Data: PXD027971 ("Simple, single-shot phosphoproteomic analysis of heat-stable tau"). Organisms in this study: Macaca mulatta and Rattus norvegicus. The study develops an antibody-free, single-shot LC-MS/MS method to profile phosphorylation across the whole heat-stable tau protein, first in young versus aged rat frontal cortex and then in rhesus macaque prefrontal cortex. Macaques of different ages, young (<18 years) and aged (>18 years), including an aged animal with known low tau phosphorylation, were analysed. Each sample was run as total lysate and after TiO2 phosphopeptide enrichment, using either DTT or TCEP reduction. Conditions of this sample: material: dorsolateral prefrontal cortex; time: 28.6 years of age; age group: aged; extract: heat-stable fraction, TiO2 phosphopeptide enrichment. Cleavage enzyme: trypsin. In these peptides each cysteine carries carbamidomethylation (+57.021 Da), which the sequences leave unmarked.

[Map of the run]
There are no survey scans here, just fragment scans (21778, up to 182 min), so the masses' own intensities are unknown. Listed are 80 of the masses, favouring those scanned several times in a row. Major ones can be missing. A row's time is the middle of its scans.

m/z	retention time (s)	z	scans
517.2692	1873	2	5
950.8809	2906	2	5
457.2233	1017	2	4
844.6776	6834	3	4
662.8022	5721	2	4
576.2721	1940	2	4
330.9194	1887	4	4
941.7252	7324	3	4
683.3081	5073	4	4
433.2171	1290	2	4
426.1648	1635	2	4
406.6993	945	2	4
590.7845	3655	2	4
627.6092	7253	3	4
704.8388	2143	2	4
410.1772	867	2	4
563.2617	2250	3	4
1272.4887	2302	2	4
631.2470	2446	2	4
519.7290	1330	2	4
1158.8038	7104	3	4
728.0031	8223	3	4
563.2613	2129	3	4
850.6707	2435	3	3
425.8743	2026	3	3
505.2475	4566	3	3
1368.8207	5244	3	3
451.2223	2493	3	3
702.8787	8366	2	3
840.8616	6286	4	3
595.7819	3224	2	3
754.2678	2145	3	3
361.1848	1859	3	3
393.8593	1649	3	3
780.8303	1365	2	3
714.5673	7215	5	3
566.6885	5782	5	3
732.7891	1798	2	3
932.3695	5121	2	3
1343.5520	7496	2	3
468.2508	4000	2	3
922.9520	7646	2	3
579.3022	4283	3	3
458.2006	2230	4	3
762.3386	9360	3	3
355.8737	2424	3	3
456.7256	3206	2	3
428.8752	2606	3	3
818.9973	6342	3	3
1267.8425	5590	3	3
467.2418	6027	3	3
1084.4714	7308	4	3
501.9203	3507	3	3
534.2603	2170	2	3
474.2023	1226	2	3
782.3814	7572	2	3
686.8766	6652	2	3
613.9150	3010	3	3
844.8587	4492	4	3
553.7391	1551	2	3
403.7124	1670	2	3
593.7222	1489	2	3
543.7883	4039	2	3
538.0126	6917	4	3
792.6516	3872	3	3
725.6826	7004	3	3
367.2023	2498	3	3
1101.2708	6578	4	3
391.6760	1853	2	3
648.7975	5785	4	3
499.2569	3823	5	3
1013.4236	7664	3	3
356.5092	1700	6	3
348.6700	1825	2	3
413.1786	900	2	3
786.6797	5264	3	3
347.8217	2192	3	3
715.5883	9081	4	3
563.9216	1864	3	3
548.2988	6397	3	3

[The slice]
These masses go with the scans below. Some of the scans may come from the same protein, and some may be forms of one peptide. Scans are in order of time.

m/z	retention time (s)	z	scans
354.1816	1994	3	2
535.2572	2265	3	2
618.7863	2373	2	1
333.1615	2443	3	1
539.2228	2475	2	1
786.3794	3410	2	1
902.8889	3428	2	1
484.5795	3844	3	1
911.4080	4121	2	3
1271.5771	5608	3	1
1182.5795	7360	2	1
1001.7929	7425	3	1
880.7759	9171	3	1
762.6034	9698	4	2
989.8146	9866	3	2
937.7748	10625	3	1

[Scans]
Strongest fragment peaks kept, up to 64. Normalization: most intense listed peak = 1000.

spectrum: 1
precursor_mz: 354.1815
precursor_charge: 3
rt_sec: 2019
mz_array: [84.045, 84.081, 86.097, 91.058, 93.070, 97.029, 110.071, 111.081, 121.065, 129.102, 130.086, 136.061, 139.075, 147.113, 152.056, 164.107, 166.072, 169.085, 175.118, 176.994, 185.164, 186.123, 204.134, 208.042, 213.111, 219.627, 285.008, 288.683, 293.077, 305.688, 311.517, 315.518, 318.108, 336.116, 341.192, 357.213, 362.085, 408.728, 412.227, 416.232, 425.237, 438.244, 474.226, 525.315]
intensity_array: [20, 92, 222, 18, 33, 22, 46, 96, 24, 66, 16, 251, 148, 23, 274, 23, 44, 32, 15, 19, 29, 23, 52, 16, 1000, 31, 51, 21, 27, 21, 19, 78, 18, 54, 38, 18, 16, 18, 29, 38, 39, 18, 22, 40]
Suggested sequence: LVRSS[Phospho]PHGK
P(correct): 80%
Close rivals: LVRS[Phospho]SPHGK (15%)
The fragments leave the site open.
Protein: Crk-like protein (Crkl, Q5U2U2, Rattus norvegicus)
What each peak is (best match):
- 147.113: y1
- 204.134: y2
- 341.192: y3
- 438.244: y4
- 219.627: y4^2+
- 474.226: y8^2+
- 129.102: y1-H2O
- 130.086: y1-NH3
- 186.123: y2-H2O
- 425.237: y8-H3PO4^2+
- 525.315: b5-H3PO4
- 408.728: b8-H3PO4^2+
- 185.164: a2
- 84.081: K-NH3 immonium
- 86.097: L/I immonium
- 110.071: H immonium

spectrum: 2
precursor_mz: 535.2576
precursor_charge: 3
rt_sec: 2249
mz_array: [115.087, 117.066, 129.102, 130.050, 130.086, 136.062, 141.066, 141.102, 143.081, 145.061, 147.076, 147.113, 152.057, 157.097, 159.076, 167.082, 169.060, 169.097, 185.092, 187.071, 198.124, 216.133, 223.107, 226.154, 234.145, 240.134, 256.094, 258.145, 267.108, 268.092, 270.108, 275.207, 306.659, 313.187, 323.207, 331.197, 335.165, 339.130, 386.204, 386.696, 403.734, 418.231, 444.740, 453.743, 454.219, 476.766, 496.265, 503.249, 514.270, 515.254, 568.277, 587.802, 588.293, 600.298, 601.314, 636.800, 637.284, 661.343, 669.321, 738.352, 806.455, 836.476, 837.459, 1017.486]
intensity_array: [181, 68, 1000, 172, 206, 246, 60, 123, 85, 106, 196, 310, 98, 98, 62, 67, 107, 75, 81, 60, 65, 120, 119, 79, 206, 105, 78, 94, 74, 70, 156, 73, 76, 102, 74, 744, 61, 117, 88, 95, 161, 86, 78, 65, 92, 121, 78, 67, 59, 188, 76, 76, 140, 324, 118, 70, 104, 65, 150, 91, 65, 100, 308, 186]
Suggested sequence: AAN[Deamidated]RTPPKS[Phospho]PGDPSK
P(correct): 85%
Close rivals: AANRTPPKS[Phospho]PGDPSK picked at isotope +1 (5%)
A deamidated peptide is hard to tell from a heavier isotope of the unmodified one.
Protein: Tubulin polymerization-promoting protein (TPPP, F6YD17)
What each peak is (best match):
- 147.113: y1
- 234.145: y2
- 331.197: y3
- 503.249: y5
- 600.298: y6
- 143.081: b2
- 515.254: b5
- 306.659: b6^2+
- 837.459: b8
- 637.284: b12^2+
- 129.102: y1-H2O
- 130.086: y1-NH3
- 216.133: y2-H2O
- 313.187: y3-H2O
- 157.097: y3-H2O^2+
- 669.321: y7-H3PO4
- 335.165: y7-H3PO4^2+
- 496.265: y10-H3PO4^2+
- 453.743: b9-H3PO4^2+
- 588.293: b12-H3PO4^2+
- 115.087: a2
- 159.076: internal AN[Deamidated]-CO
- 167.082: internal PS-H2O
- 185.092: internal PS
- 187.071: internal AN[Deamidated]
- 226.154: internal PK
- 270.108: internal PGD
- 323.207: internal PPK

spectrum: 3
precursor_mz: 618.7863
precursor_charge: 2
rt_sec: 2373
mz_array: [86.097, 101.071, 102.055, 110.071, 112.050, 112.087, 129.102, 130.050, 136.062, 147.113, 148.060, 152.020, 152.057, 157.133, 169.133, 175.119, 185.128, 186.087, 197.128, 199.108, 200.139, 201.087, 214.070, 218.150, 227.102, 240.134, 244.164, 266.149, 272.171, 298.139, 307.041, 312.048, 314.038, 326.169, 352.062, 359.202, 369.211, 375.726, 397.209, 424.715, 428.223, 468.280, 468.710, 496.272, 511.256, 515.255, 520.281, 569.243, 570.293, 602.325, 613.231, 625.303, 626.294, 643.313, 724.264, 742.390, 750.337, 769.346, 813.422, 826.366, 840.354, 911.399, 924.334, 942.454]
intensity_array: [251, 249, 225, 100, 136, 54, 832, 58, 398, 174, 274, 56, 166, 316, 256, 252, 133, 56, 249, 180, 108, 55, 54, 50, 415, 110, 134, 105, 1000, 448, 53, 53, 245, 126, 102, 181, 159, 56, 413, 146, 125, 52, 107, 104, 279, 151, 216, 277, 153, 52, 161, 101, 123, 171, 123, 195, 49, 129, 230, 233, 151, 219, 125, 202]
Suggested sequence: VPEAVQSSS[Phospho]PR
P(correct): 60%
Close rivals: VPEAVQSS[Phospho]SPR (35%)
The fragments leave the site open.
Protein: Paralemmin 3 (PALM3, F7FV52)
What each peak is (best match):
- 175.119: y1
- 272.171: y2
- 613.231: y5
- 840.354: y7
- 911.399: y8
- 569.243: y10^2+
- 197.128: b2
- 326.169: b3
- 397.209: b4
- 496.272: b5
- 428.223: y4-H3PO4
- 515.255: y5-H3PO4
- 643.313: y6-H3PO4
- 724.264: y6-NH3
- 742.390: y7-H3PO4
- 813.422: y8-H3PO4
- 942.454: y9-H3PO4
- 169.133: a2
- 369.211: a4
- 468.280: a5
- 298.139: internal PEA
- 101.071: Q immonium
- 102.055: E immonium
- 112.087: R-NH3 immonium

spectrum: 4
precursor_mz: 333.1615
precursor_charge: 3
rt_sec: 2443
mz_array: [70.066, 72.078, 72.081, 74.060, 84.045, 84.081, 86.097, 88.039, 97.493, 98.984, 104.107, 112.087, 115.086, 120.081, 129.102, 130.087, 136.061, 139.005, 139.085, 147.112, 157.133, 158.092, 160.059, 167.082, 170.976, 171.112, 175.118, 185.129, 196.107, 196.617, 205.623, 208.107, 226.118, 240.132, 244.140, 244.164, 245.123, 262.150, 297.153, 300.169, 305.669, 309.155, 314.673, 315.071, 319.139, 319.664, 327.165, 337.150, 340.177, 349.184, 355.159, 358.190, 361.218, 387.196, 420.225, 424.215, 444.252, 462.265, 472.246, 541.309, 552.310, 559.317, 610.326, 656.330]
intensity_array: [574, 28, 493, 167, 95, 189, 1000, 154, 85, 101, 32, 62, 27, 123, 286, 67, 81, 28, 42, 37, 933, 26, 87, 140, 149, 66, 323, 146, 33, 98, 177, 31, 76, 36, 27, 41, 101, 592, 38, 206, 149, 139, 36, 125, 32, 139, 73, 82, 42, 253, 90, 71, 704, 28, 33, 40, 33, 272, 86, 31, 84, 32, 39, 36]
Suggested sequence: AISS[Phospho]PTVSR
P(correct): 95%
Protein: Tubulin polymerization-promoting protein (TPPP, F6YD17)
What each peak is:
- 175.118: y1
- 262.150: y2
- 361.218: y3
- 462.265: y4
- 559.317: y5
- 185.129: b2
- 158.092: y1-NH3
- 244.140: y2-H2O
- 245.123: y2-NH3
- 444.252: y4-H2O
- 541.309: y5-H2O
- 314.673: y6-H3PO4^2+
- 358.190: y7-H3PO4^2+
- 157.133: a2
- 244.164: a3
- 70.066: P immonium
- 72.081: V immonium
- 74.060: T immonium
- 86.097: L/I immonium
- 112.087: R-NH3 immonium

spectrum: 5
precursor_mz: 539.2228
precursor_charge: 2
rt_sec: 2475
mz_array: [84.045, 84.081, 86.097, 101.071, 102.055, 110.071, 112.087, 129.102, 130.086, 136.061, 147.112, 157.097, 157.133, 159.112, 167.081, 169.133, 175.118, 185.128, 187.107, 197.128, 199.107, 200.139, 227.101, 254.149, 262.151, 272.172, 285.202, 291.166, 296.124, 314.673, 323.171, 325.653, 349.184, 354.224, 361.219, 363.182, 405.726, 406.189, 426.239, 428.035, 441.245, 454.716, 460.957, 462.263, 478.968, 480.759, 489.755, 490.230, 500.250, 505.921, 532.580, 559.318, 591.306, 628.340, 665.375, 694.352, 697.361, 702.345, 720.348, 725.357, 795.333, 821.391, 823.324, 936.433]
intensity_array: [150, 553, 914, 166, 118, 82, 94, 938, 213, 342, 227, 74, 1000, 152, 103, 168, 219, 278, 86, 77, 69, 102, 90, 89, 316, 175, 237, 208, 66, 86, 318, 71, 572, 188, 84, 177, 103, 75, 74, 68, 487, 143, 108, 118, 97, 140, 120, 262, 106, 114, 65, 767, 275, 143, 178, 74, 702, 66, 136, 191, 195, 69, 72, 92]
Relative to scan 4, this peptide measures about 79.97 Da heavier. Recurring here: scan 4's b2, y1, y2, y3, y4 and y5.
Suggested sequence: AIS[Phospho]S[Phospho]PTVSR
P(correct): 99%
Protein: Tubulin polymerization-promoting protein (TPPP, F6YD17)
What each peak is:
- 175.118: y1
- 262.151: y2
- 361.219: y3
- 462.263: y4
- 559.318: y5
- 185.128: b2
- 628.340: y6-H3PO4
- 314.673: y6-H3PO4^2+
- 795.333: y7-H3PO4
- 454.716: y8-H3PO4^2+
- 254.149: b3-H3PO4
- 157.133: a2
- 490.230: precursor-H3PO4^2+
- 86.097: L/I immonium
- 112.087: R-NH3 immonium

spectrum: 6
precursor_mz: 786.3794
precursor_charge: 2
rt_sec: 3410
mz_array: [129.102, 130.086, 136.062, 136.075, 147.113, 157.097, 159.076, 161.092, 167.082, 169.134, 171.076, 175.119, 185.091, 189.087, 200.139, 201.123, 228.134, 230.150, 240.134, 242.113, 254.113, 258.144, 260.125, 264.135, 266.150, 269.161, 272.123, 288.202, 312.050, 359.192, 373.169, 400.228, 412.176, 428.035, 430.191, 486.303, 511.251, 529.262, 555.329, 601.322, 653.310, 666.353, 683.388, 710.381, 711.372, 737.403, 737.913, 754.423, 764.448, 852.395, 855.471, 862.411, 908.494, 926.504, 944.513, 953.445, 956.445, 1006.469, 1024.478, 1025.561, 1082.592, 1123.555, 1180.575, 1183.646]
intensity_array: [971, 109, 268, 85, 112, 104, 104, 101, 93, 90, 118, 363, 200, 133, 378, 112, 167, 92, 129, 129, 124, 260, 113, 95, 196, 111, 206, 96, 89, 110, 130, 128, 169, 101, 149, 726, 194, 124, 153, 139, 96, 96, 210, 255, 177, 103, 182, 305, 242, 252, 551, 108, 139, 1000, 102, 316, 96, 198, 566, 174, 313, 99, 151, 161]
Suggested sequence: TSTTGVATAQS[Phospho]PTLR picked at isotope +1
P(correct): 99%
Protein: LIM domain 7 (LMO7, A0A5F8A9E0)
What each peak is:
- 175.119: y1
- 288.202: y2
- 486.303: y4
- 852.395: y7
- 953.445: y8
- 1024.478: y9
- 1123.555: y10
- 1180.575: y11
- 189.087: b2
- 555.329: y5-H3PO4
- 683.388: y6-H3PO4
- 754.423: y7-H3PO4
- 855.471: y8-H3PO4
- 926.504: y9-H3PO4
- 1006.469: y9-H2O
- 1082.592: y11-H3PO4
- 1183.646: y12-H3PO4
- 171.076: b2-H2O
- 272.123: b3-H2O
- 373.169: b4-H2O
- 430.191: b5-H2O
- 529.262: b6-H2O
- 161.092: a2
- 129.102: internal GV-CO
- 157.097: internal GV
- 159.076: internal TG
- 228.134: internal GVA
- 240.134: internal TGV-H2O
- 242.113: internal TTG-H2O
- 258.144: internal TGV
- 260.125: internal TTG
- 359.192: internal TTGV

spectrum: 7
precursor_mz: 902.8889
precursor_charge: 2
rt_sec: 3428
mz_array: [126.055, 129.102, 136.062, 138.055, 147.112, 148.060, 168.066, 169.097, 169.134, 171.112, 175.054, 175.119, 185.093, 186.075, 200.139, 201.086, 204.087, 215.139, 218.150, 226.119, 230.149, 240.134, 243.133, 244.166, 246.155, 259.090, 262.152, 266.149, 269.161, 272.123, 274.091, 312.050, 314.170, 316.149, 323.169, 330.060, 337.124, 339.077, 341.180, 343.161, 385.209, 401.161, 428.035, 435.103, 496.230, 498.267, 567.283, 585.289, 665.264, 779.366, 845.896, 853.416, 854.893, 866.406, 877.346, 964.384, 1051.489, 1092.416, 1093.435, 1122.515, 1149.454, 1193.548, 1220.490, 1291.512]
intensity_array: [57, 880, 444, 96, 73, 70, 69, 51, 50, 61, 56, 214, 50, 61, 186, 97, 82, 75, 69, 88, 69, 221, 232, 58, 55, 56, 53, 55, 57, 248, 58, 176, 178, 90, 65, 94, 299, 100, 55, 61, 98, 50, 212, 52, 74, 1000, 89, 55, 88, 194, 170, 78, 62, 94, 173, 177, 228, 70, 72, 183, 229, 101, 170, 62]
Suggested sequence: LEAAEAAGGASPDS[Phospho]PPER
P(correct): 99%
Protein: CACN subunit beta associated regulatory protein (CBARP, A0A1D5QX20)
What each peak is:
- 175.119: y1
- 498.267: y4
- 665.264: y5
- 877.346: y7
- 964.384: y8
- 1149.454: y11
- 1220.490: y12
- 243.133: b2
- 314.170: b3
- 385.209: b4
- 585.289: b6
- 779.366: y7-H3PO4
- 866.406: y8-H3PO4
- 1193.548: y13-H3PO4
- 215.139: a2
- 185.093: internal SP
- 201.086: internal EA
- 272.123: internal EAA
- 343.161: internal AAEA

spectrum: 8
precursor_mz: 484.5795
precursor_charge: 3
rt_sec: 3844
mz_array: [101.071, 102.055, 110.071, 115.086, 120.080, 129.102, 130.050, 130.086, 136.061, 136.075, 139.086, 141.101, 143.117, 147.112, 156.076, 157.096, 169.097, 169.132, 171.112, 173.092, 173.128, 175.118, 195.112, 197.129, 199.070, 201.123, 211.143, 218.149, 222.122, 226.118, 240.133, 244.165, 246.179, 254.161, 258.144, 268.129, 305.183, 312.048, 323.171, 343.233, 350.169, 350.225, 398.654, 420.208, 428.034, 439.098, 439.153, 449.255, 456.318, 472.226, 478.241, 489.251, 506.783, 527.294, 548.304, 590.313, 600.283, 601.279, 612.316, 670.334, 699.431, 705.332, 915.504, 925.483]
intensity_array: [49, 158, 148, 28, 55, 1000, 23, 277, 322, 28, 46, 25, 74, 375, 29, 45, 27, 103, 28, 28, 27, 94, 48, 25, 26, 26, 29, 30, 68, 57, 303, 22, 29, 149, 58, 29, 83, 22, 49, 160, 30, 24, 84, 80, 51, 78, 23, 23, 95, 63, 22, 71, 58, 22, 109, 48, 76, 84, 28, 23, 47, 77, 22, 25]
Suggested sequence: EKT[Phospho]PSEDKLPVK picked at isotope +1
P(correct): 99%
Protein: Biorientation of chromosomes in cell division 1 like 1 (BOD1L1, A0A1D5QXB9)
What each peak is:
- 147.112: y1
- 246.179: y2
- 343.233: y3
- 456.318: y4
- 699.431: y6
- 350.225: y6^2+
- 915.504: y8
- 506.783: y9^2+
- 258.144: b2
- 439.153: b3
- 129.102: y1-H2O
- 130.086: y1-NH3
- 449.255: y8-H2O^2+
- 548.304: y10-H3PO4^2+
- 240.133: b2-H2O
- 102.055: a1
- 478.241: precursor-H2O^3+
- 670.334: internal PSEDKL

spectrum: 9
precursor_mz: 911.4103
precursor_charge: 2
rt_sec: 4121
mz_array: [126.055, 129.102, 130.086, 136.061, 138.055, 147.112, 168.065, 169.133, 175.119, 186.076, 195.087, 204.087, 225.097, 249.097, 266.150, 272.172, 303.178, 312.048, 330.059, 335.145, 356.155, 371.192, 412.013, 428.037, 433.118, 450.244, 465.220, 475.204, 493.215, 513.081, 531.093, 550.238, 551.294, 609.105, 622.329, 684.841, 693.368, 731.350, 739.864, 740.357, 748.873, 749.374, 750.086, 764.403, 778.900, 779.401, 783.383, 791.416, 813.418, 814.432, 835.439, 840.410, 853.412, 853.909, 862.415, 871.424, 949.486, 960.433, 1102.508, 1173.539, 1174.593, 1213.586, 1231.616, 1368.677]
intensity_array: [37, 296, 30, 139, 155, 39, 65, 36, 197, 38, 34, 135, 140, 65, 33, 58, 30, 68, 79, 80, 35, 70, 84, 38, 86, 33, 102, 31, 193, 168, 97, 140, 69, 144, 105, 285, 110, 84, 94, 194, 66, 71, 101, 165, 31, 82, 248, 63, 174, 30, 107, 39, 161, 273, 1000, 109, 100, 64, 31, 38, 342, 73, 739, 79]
Suggested sequence: TGS[Phospho]QHGPQNAAAATFQR
P(correct): 65%
Close rivals: T[Phospho]GSQHGPQNAAAATFQR (25%)
The fragments leave the site open.
Protein: Catenin delta 2 (CTNND2, F7F975)
What each peak is (best match):
- 175.119: y1
- 303.178: y2
- 450.244: y3
- 551.294: y4
- 622.329: y5
- 693.368: y6
- 764.403: y7
- 835.439: y8
- 949.486: y9
- 1174.593: y11
- 1231.616: y12
- 1368.677: y13
- 684.841: y13^2+
- 748.873: y14^2+
- 739.864: y14-H2O^2+
- 740.357: y14-NH3^2+
- 783.383: y15-H3PO4^2+
- 356.155: b4-H3PO4
- 493.215: b5-H3PO4
- 550.238: b6-H3PO4
- 960.433: b10-H3PO4
- 1102.508: b12-H3PO4
- 1173.539: b13-H3PO4
- 862.415: precursor-H3PO4^2+
- 195.087: internal HG
- 749.374: y14^2+ isotope

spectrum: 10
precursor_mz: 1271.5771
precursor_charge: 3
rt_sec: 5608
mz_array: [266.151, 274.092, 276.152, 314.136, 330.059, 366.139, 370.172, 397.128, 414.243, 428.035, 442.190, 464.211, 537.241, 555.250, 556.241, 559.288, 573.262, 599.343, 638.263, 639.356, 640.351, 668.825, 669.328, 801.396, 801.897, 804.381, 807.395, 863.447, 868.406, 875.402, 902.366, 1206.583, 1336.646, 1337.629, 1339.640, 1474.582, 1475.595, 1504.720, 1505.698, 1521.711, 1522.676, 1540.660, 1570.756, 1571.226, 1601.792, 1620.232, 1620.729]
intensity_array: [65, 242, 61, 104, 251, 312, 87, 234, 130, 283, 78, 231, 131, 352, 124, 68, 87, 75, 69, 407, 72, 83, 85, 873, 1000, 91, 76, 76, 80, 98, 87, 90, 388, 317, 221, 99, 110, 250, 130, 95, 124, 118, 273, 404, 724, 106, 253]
Suggested sequence: AGQGTSAPPEAS[Phospho]PTAAPESSTSFPPAPTSGMSHPQPAAR picked at isotope +2
P(correct): 30%
Close rivals: AGQGTSAPPEASPTAAPESS[Phospho]TSFPPAPTSGMSHPQPAAR picked at isotope +2 (5%); AGQGTSAPPEASPTAAPES[Phospho]STSFPPAPTSGMSHPQPAAR picked at isotope +2 (5%); AGQGTSAPPEASPTAAPESSTS[Phospho]FPPAPTSGMSHPQPAAR picked at isotope +2 (5%)
The fragments leave the site open.
Protein: UV excision repair protein RAD23 (RAD23A, G7NLC4), if the peptide is right
What each peak is (best match):
- 414.243: y4
- 639.356: y6
- 863.447: y8
- 1336.646: y13
- 668.825: y13^2+
- 1504.720: y15
- 1601.792: y16
- 801.396: y16^2+
- 1522.676: y30^2+
- 573.262: b7
- 1570.756: y32-H3PO4^2+
- 555.250: b7-H2O
- 556.241: b7-NH3
- 266.151: internal APP
- 314.136: internal PES
- 669.328: y13^2+ isotope
- 801.897: y16^2+ isotope

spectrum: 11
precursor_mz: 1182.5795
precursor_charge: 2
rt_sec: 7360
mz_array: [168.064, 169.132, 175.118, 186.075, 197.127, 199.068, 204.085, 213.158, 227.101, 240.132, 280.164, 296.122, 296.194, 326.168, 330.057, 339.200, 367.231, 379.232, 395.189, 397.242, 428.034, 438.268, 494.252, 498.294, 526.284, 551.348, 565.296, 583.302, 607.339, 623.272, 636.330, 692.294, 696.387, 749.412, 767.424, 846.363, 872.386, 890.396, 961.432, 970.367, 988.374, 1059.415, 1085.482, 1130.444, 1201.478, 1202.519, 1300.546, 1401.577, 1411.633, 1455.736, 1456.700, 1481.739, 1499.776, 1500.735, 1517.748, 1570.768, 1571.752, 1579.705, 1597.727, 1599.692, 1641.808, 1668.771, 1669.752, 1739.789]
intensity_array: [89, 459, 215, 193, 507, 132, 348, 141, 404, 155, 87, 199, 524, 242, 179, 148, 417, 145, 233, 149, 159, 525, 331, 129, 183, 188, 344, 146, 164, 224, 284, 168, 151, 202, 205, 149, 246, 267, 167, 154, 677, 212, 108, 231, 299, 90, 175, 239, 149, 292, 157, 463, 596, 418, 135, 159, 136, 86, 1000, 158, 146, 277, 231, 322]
Suggested sequence: LSEPVVAAPSLVAAAPTS[Phospho]PDHSPA
P(correct): 85%
Protein: CACN subunit beta associated regulatory protein (CBARP, A0A1D5QX20)
What each peak is:
- 623.272: y6
- 988.374: y9
- 1059.415: y10
- 1130.444: y11
- 1201.478: y12
- 1300.546: y13
- 1597.727: y16
- 1668.771: y17
- 1739.789: y18
- 526.284: b5
- 696.387: b7
- 767.424: b8
- 692.294: y7-H3PO4
- 890.396: y9-H3PO4
- 970.367: y9-H2O
- 961.432: y10-H3PO4
- 1579.705: y16-H2O
- 1570.768: y17-H3PO4
- 1641.808: y18-H3PO4
- 607.339: b6-H2O
- 749.412: b8-H2O
- 240.132: internal AAP
- 296.194: internal PVV
- 326.168: internal EPV
- 339.200: internal VAAP
- 367.231: internal PVVA
- 397.242: internal PSLV
- 438.268: internal PVVAA

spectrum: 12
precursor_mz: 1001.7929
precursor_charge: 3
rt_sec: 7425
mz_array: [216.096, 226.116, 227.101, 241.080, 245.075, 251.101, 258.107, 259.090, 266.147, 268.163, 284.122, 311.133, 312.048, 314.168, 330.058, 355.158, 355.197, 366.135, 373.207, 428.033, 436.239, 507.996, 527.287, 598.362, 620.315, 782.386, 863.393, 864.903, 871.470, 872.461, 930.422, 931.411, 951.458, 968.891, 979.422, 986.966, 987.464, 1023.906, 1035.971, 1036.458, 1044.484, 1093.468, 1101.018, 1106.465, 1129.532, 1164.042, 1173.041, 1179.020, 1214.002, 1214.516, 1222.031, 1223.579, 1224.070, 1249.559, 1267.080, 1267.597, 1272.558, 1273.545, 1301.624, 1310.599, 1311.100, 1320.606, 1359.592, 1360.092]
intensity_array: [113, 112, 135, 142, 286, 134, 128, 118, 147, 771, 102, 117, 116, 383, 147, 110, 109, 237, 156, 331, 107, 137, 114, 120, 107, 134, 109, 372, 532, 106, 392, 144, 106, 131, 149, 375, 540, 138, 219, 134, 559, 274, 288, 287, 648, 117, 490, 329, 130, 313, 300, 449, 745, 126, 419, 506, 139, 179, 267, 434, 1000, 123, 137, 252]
Suggested sequence: ATLSSTSGLDLMSESGEGEIS[Phospho]PQREVSR
P(correct): 80%
Protein: LIM domain 7 (LMO7, A0A5F8A9E0), if the peptide is right
What each peak is:
- 871.470: y7
- 436.239: y7^2+
- 979.422: y17^2+
- 1093.468: y19^2+
- 1222.031: y22^2+
- 1272.558: y23^2+
- 1359.592: y25^2+
- 373.207: b4
- 527.287: y9-H3PO4^2+
- 864.903: y16-H3PO4^2+
- 930.422: y17-H3PO4^2+
- 986.966: y18-H3PO4^2+
- 1044.484: y19-H3PO4^2+
- 1101.018: y20-H3PO4^2+
- 1129.532: y21-H3PO4^2+
- 1173.041: y22-H3PO4^2+
- 1223.579: y23-H3PO4^2+
- 1267.080: y24-H3PO4^2+
- 1310.599: y25-H3PO4^2+
- 268.163: b3-H2O
- 355.197: b4-H2O
- 226.116: internal PQ
- 987.464: y18-H3PO4^2+ isotope
- 1311.100: y25-H3PO4^2+ isotope
- 1360.092: y25^2+ isotope

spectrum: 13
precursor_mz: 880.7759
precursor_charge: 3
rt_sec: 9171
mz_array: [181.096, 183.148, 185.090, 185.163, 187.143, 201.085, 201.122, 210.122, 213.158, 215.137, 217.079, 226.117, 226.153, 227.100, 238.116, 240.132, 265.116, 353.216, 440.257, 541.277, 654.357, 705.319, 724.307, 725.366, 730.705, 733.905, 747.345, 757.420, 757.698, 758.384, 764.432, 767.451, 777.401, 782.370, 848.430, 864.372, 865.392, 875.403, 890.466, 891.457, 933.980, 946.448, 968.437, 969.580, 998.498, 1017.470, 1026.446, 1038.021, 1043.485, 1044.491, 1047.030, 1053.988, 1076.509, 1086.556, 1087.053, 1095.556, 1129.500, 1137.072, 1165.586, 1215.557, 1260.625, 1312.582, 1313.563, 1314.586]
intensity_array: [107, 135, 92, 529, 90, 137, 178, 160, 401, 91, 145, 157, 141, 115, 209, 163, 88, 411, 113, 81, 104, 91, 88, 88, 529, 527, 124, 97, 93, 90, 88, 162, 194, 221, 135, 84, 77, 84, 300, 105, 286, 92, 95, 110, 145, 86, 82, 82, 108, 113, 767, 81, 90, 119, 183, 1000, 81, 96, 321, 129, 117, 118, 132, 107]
Suggested sequence: LVGT[Phospho]PPESPSEPREDVLGFLPAPR
P(correct): 90%
Protein: Paralemmin 3 (PALM3, F7FV52)
What each peak is:
- 440.257: y4
- 969.580: y9
- 733.905: y13^2+
- 890.466: y16^2+
- 933.980: y17^2+
- 998.498: y18^2+
- 1047.030: y19^2+
- 1095.556: y20^2+
- 213.158: b2
- 1038.021: y19-H2O^2+
- 1086.556: y20-H2O^2+
- 1137.072: y21-H3PO4^2+
- 1165.586: y22-H3PO4^2+
- 353.216: b4-H3PO4
- 1076.509: b11-H3PO4
- 705.319: b13-H2O^2+
- 185.163: a2
- 185.090: internal SP
- 217.079: internal ES
- 227.100: internal PE
- 1087.053: y20-H2O^2+ isotope

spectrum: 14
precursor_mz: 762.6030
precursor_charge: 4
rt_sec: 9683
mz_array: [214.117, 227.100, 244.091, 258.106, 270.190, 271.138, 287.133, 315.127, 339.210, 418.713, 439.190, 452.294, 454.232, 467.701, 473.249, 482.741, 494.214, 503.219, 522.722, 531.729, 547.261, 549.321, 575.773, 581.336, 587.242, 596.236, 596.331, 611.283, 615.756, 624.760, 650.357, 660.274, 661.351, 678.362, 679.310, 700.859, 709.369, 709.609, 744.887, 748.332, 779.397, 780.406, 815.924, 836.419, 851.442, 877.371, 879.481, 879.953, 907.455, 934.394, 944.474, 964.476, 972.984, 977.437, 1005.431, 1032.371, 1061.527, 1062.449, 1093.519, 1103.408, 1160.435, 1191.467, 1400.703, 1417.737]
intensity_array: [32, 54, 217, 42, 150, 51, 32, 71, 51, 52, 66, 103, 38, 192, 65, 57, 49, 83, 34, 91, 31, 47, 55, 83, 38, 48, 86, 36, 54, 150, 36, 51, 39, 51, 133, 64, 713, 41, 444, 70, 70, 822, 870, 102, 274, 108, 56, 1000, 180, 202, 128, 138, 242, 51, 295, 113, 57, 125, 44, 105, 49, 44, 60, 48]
Suggested sequence: RLS[Phospho]LES[Phospho]EGAGEGAAAAPELSALEEAFRR
P(correct): 99%
Protein: Tubulin polymerization-promoting protein (TPPP, F6YD17)
What each peak is:
- 549.321: y4
- 678.362: y5
- 1417.737: y12
- 709.369: y12^2+
- 473.249: y12^3+
- 744.887: y13^2+
- 780.406: y14^2+
- 815.924: y15^2+
- 851.442: y16^2+
- 879.953: y17^2+
- 944.474: y18^2+
- 972.984: y19^2+
- 270.190: b2
- 679.310: b5
- 1032.371: b8
- 1103.408: b9
- 1160.435: b10
- 1061.527: y9-NH3
- 1400.703: y12-NH3
- 700.859: y12-NH3^2+
- 964.476: y19-NH3^2+
- 339.210: b3-H3PO4
- 452.294: b4-H3PO4
- 581.336: b5-H3PO4
- 748.332: b6-H3PO4
- 877.371: b7-H3PO4
- 439.190: b7-H3PO4^2+
- 934.394: b8-H3PO4
- 467.701: b8-H3PO4^2+
- 1005.431: b9-H3PO4
- 503.219: b9-H3PO4^2+
- 1062.449: b10-H3PO4
- 531.729: b10-H3PO4^2+
- 624.760: b12-H3PO4^2+
- 660.274: b13-H3PO4^2+
- 214.117: internal AAA
- 227.100: internal PE
- 244.091: internal GEG
- 258.106: internal EGA
- 271.138: internal GAAA
- 315.127: internal EGAG

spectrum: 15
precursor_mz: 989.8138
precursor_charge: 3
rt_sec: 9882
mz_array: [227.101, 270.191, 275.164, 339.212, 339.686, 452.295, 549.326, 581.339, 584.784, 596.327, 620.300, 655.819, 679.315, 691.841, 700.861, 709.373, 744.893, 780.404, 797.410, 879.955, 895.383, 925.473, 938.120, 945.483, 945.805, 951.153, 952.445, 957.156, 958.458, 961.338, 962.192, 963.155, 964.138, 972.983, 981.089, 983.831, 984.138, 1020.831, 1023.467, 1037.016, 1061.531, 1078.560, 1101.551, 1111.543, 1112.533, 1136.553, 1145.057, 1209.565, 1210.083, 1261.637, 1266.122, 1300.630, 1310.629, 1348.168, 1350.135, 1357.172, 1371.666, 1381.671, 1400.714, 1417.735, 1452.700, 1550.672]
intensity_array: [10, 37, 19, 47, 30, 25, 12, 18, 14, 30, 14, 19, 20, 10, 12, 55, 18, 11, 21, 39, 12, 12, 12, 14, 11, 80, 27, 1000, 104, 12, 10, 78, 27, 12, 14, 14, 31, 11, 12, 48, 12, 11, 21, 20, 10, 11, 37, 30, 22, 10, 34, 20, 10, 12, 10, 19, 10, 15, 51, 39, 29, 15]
Compared with scan 14, the neutral mass is about 79.96 Da lighter. The peaks in common include scan 14's b5, y4, y12, y12^2+, y13^2+, y14^2+, y17^2+ and y19^2+. Moved by the same mass: scan 14's b9 to 1023.467.
Suggested sequence: RLS[Phospho]LESEGAGEGAAAAPELSALEEAFRR
P(correct): 99%
Protein: Tubulin polymerization-promoting protein (TPPP, F6YD17)
What each peak is:
- 549.326: y4
- 275.164: y4^2+
- 339.686: y5^2+
- 1078.560: y9
- 596.327: y10^2+
- 1417.735: y12
- 709.373: y12^2+
- 744.893: y13^2+
- 780.404: y14^2+
- 879.955: y17^2+
- 972.983: y19^2+
- 1037.016: y21^2+
- 1101.551: y22^2+
- 1145.057: y23^2+
- 1209.565: y24^2+
- 1266.122: y25^2+
- 270.191: b2
- 679.315: b5
- 895.383: b7
- 1023.467: b9
- 1550.672: b16
- 1061.531: y9-NH3
- 1400.714: y12-NH3
- 700.861: y12-NH3^2+
- 1136.553: y23-NH3^2+
- 1300.630: y26-H3PO4^2+
- 1357.172: y27-H3PO4^2+
- 339.212: b3-H3PO4
- 452.295: b4-H3PO4
- 581.339: b5-H3PO4
- 797.410: b7-H3PO4
- 925.473: b9-H3PO4
- 1111.543: b11-H3PO4
- 584.784: b12-H3PO4^2+
- 620.300: b13-H3PO4^2+
- 1310.629: b14-H3PO4
- 655.819: b14-H3PO4^2+
- 1381.671: b15-H3PO4
- 1452.700: b16-H3PO4
- 1348.168: b27-H3PO4^2+
- 957.156: precursor-H3PO4^3+
- 984.138: precursor-NH3^3+
- 227.101: internal PE

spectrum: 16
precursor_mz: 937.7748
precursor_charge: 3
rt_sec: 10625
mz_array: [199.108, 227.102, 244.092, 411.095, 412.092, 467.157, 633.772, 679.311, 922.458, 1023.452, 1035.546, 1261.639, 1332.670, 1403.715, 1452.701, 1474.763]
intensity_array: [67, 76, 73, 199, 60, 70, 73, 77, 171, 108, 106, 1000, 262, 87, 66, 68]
Compared with scan 15, the neutral mass is about 156.12 Da lighter. Shared peaks include that scan's b5 and b9. Moved by the same mass: that scan's y9 to 922.458 (y8 here), y12 to 1261.639 (y11 here).
Suggested sequence: RLS[Phospho]LESEGAGEGAAAAPELSALEEAFR
P(correct): 65%
Close rivals: RLSLES[Phospho]EGAGEGAAAAPELSALEEAFR (25%)
The fragments leave the site open.
Protein: Tubulin polymerization-promoting protein (TPPP, F6YD17)
What each peak is (best match):
- 922.458: y8
- 1035.546: y9
- 1261.639: y11
- 1332.670: y12
- 1403.715: y13
- 1474.763: y14
- 679.311: b5
- 1023.452: b9
- 633.772: b12^2+
- 1452.701: b16-H3PO4
- 199.108: internal PE-CO
- 227.102: internal PE
- 244.092: internal GEG

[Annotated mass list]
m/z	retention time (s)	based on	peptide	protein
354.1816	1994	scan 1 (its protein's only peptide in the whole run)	LVRSS[Phospho]PHGK (site uncertain)	Crkl (rests on one peptide)
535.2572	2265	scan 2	AAN[Deamidated]RTPPKS[Phospho]PGDPSK	TPPP
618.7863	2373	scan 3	VPEAVQSSS[Phospho]PR (site uncertain)	PALM3
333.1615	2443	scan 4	AISS[Phospho]PTVSR	TPPP
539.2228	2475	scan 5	AIS[Phospho]S[Phospho]PTVSR	TPPP
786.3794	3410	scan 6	TSTTGVATAQS[Phospho]PTLR picked at isotope +1	LMO7
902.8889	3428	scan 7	LEAAEAAGGASPDS[Phospho]PPER	CBARP
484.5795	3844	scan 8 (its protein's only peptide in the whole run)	EKT[Phospho]PSEDKLPVK picked at isotope +1	BOD1L1 (rests on one peptide)
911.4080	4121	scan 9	TGS[Phospho]QHGPQNAAAATFQR (site uncertain)	CTNND2
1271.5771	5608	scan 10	AGQGTSAPPEAS[Phospho]PTAAPESSTSFPPAPTSGMSHPQPAAR picked at isotope +2 (only a guess)	RAD23A, if the peptide is right
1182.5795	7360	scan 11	LSEPVVAAPSLVAAAPTS[Phospho]PDHSPA	CBARP
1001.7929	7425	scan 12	ATLSSTSGLDLMSESGEGEIS[Phospho]PQREVSR (uncertain)	LMO7, if the peptide is right
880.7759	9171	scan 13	LVGT[Phospho]PPESPSEPREDVLGFLPAPR	PALM3
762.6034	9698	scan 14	RLS[Phospho]LES[Phospho]EGAGEGAAAAPELSALEEAFRR	TPPP
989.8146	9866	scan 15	RLS[Phospho]LESEGAGEGAAAAPELSALEEAFRR	TPPP
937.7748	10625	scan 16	RLS[Phospho]LESEGAGEGAAAAPELSALEEAFR (site uncertain)	TPPP

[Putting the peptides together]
- Scans 2, 4, 5, 14, 15 and 16: 4 peptides of Tubulin polymerization-promoting protein (TPPP, F6YD17). These scans cover residues 10-24, 30-57 and 157-165 of its 219 residues.
- Scans 3 and 13: 2 peptides of Paralemmin 3 (PALM3, F7FV52). These scans cover residues 163-186 and 310-320 of its 732 residues.
- Scans 7 and 11: 2 peptides of CACN subunit beta associated regulatory protein (CBARP, A0A1D5QX20). These scans cover residues 436-453 and 729-752 of its 752 residues.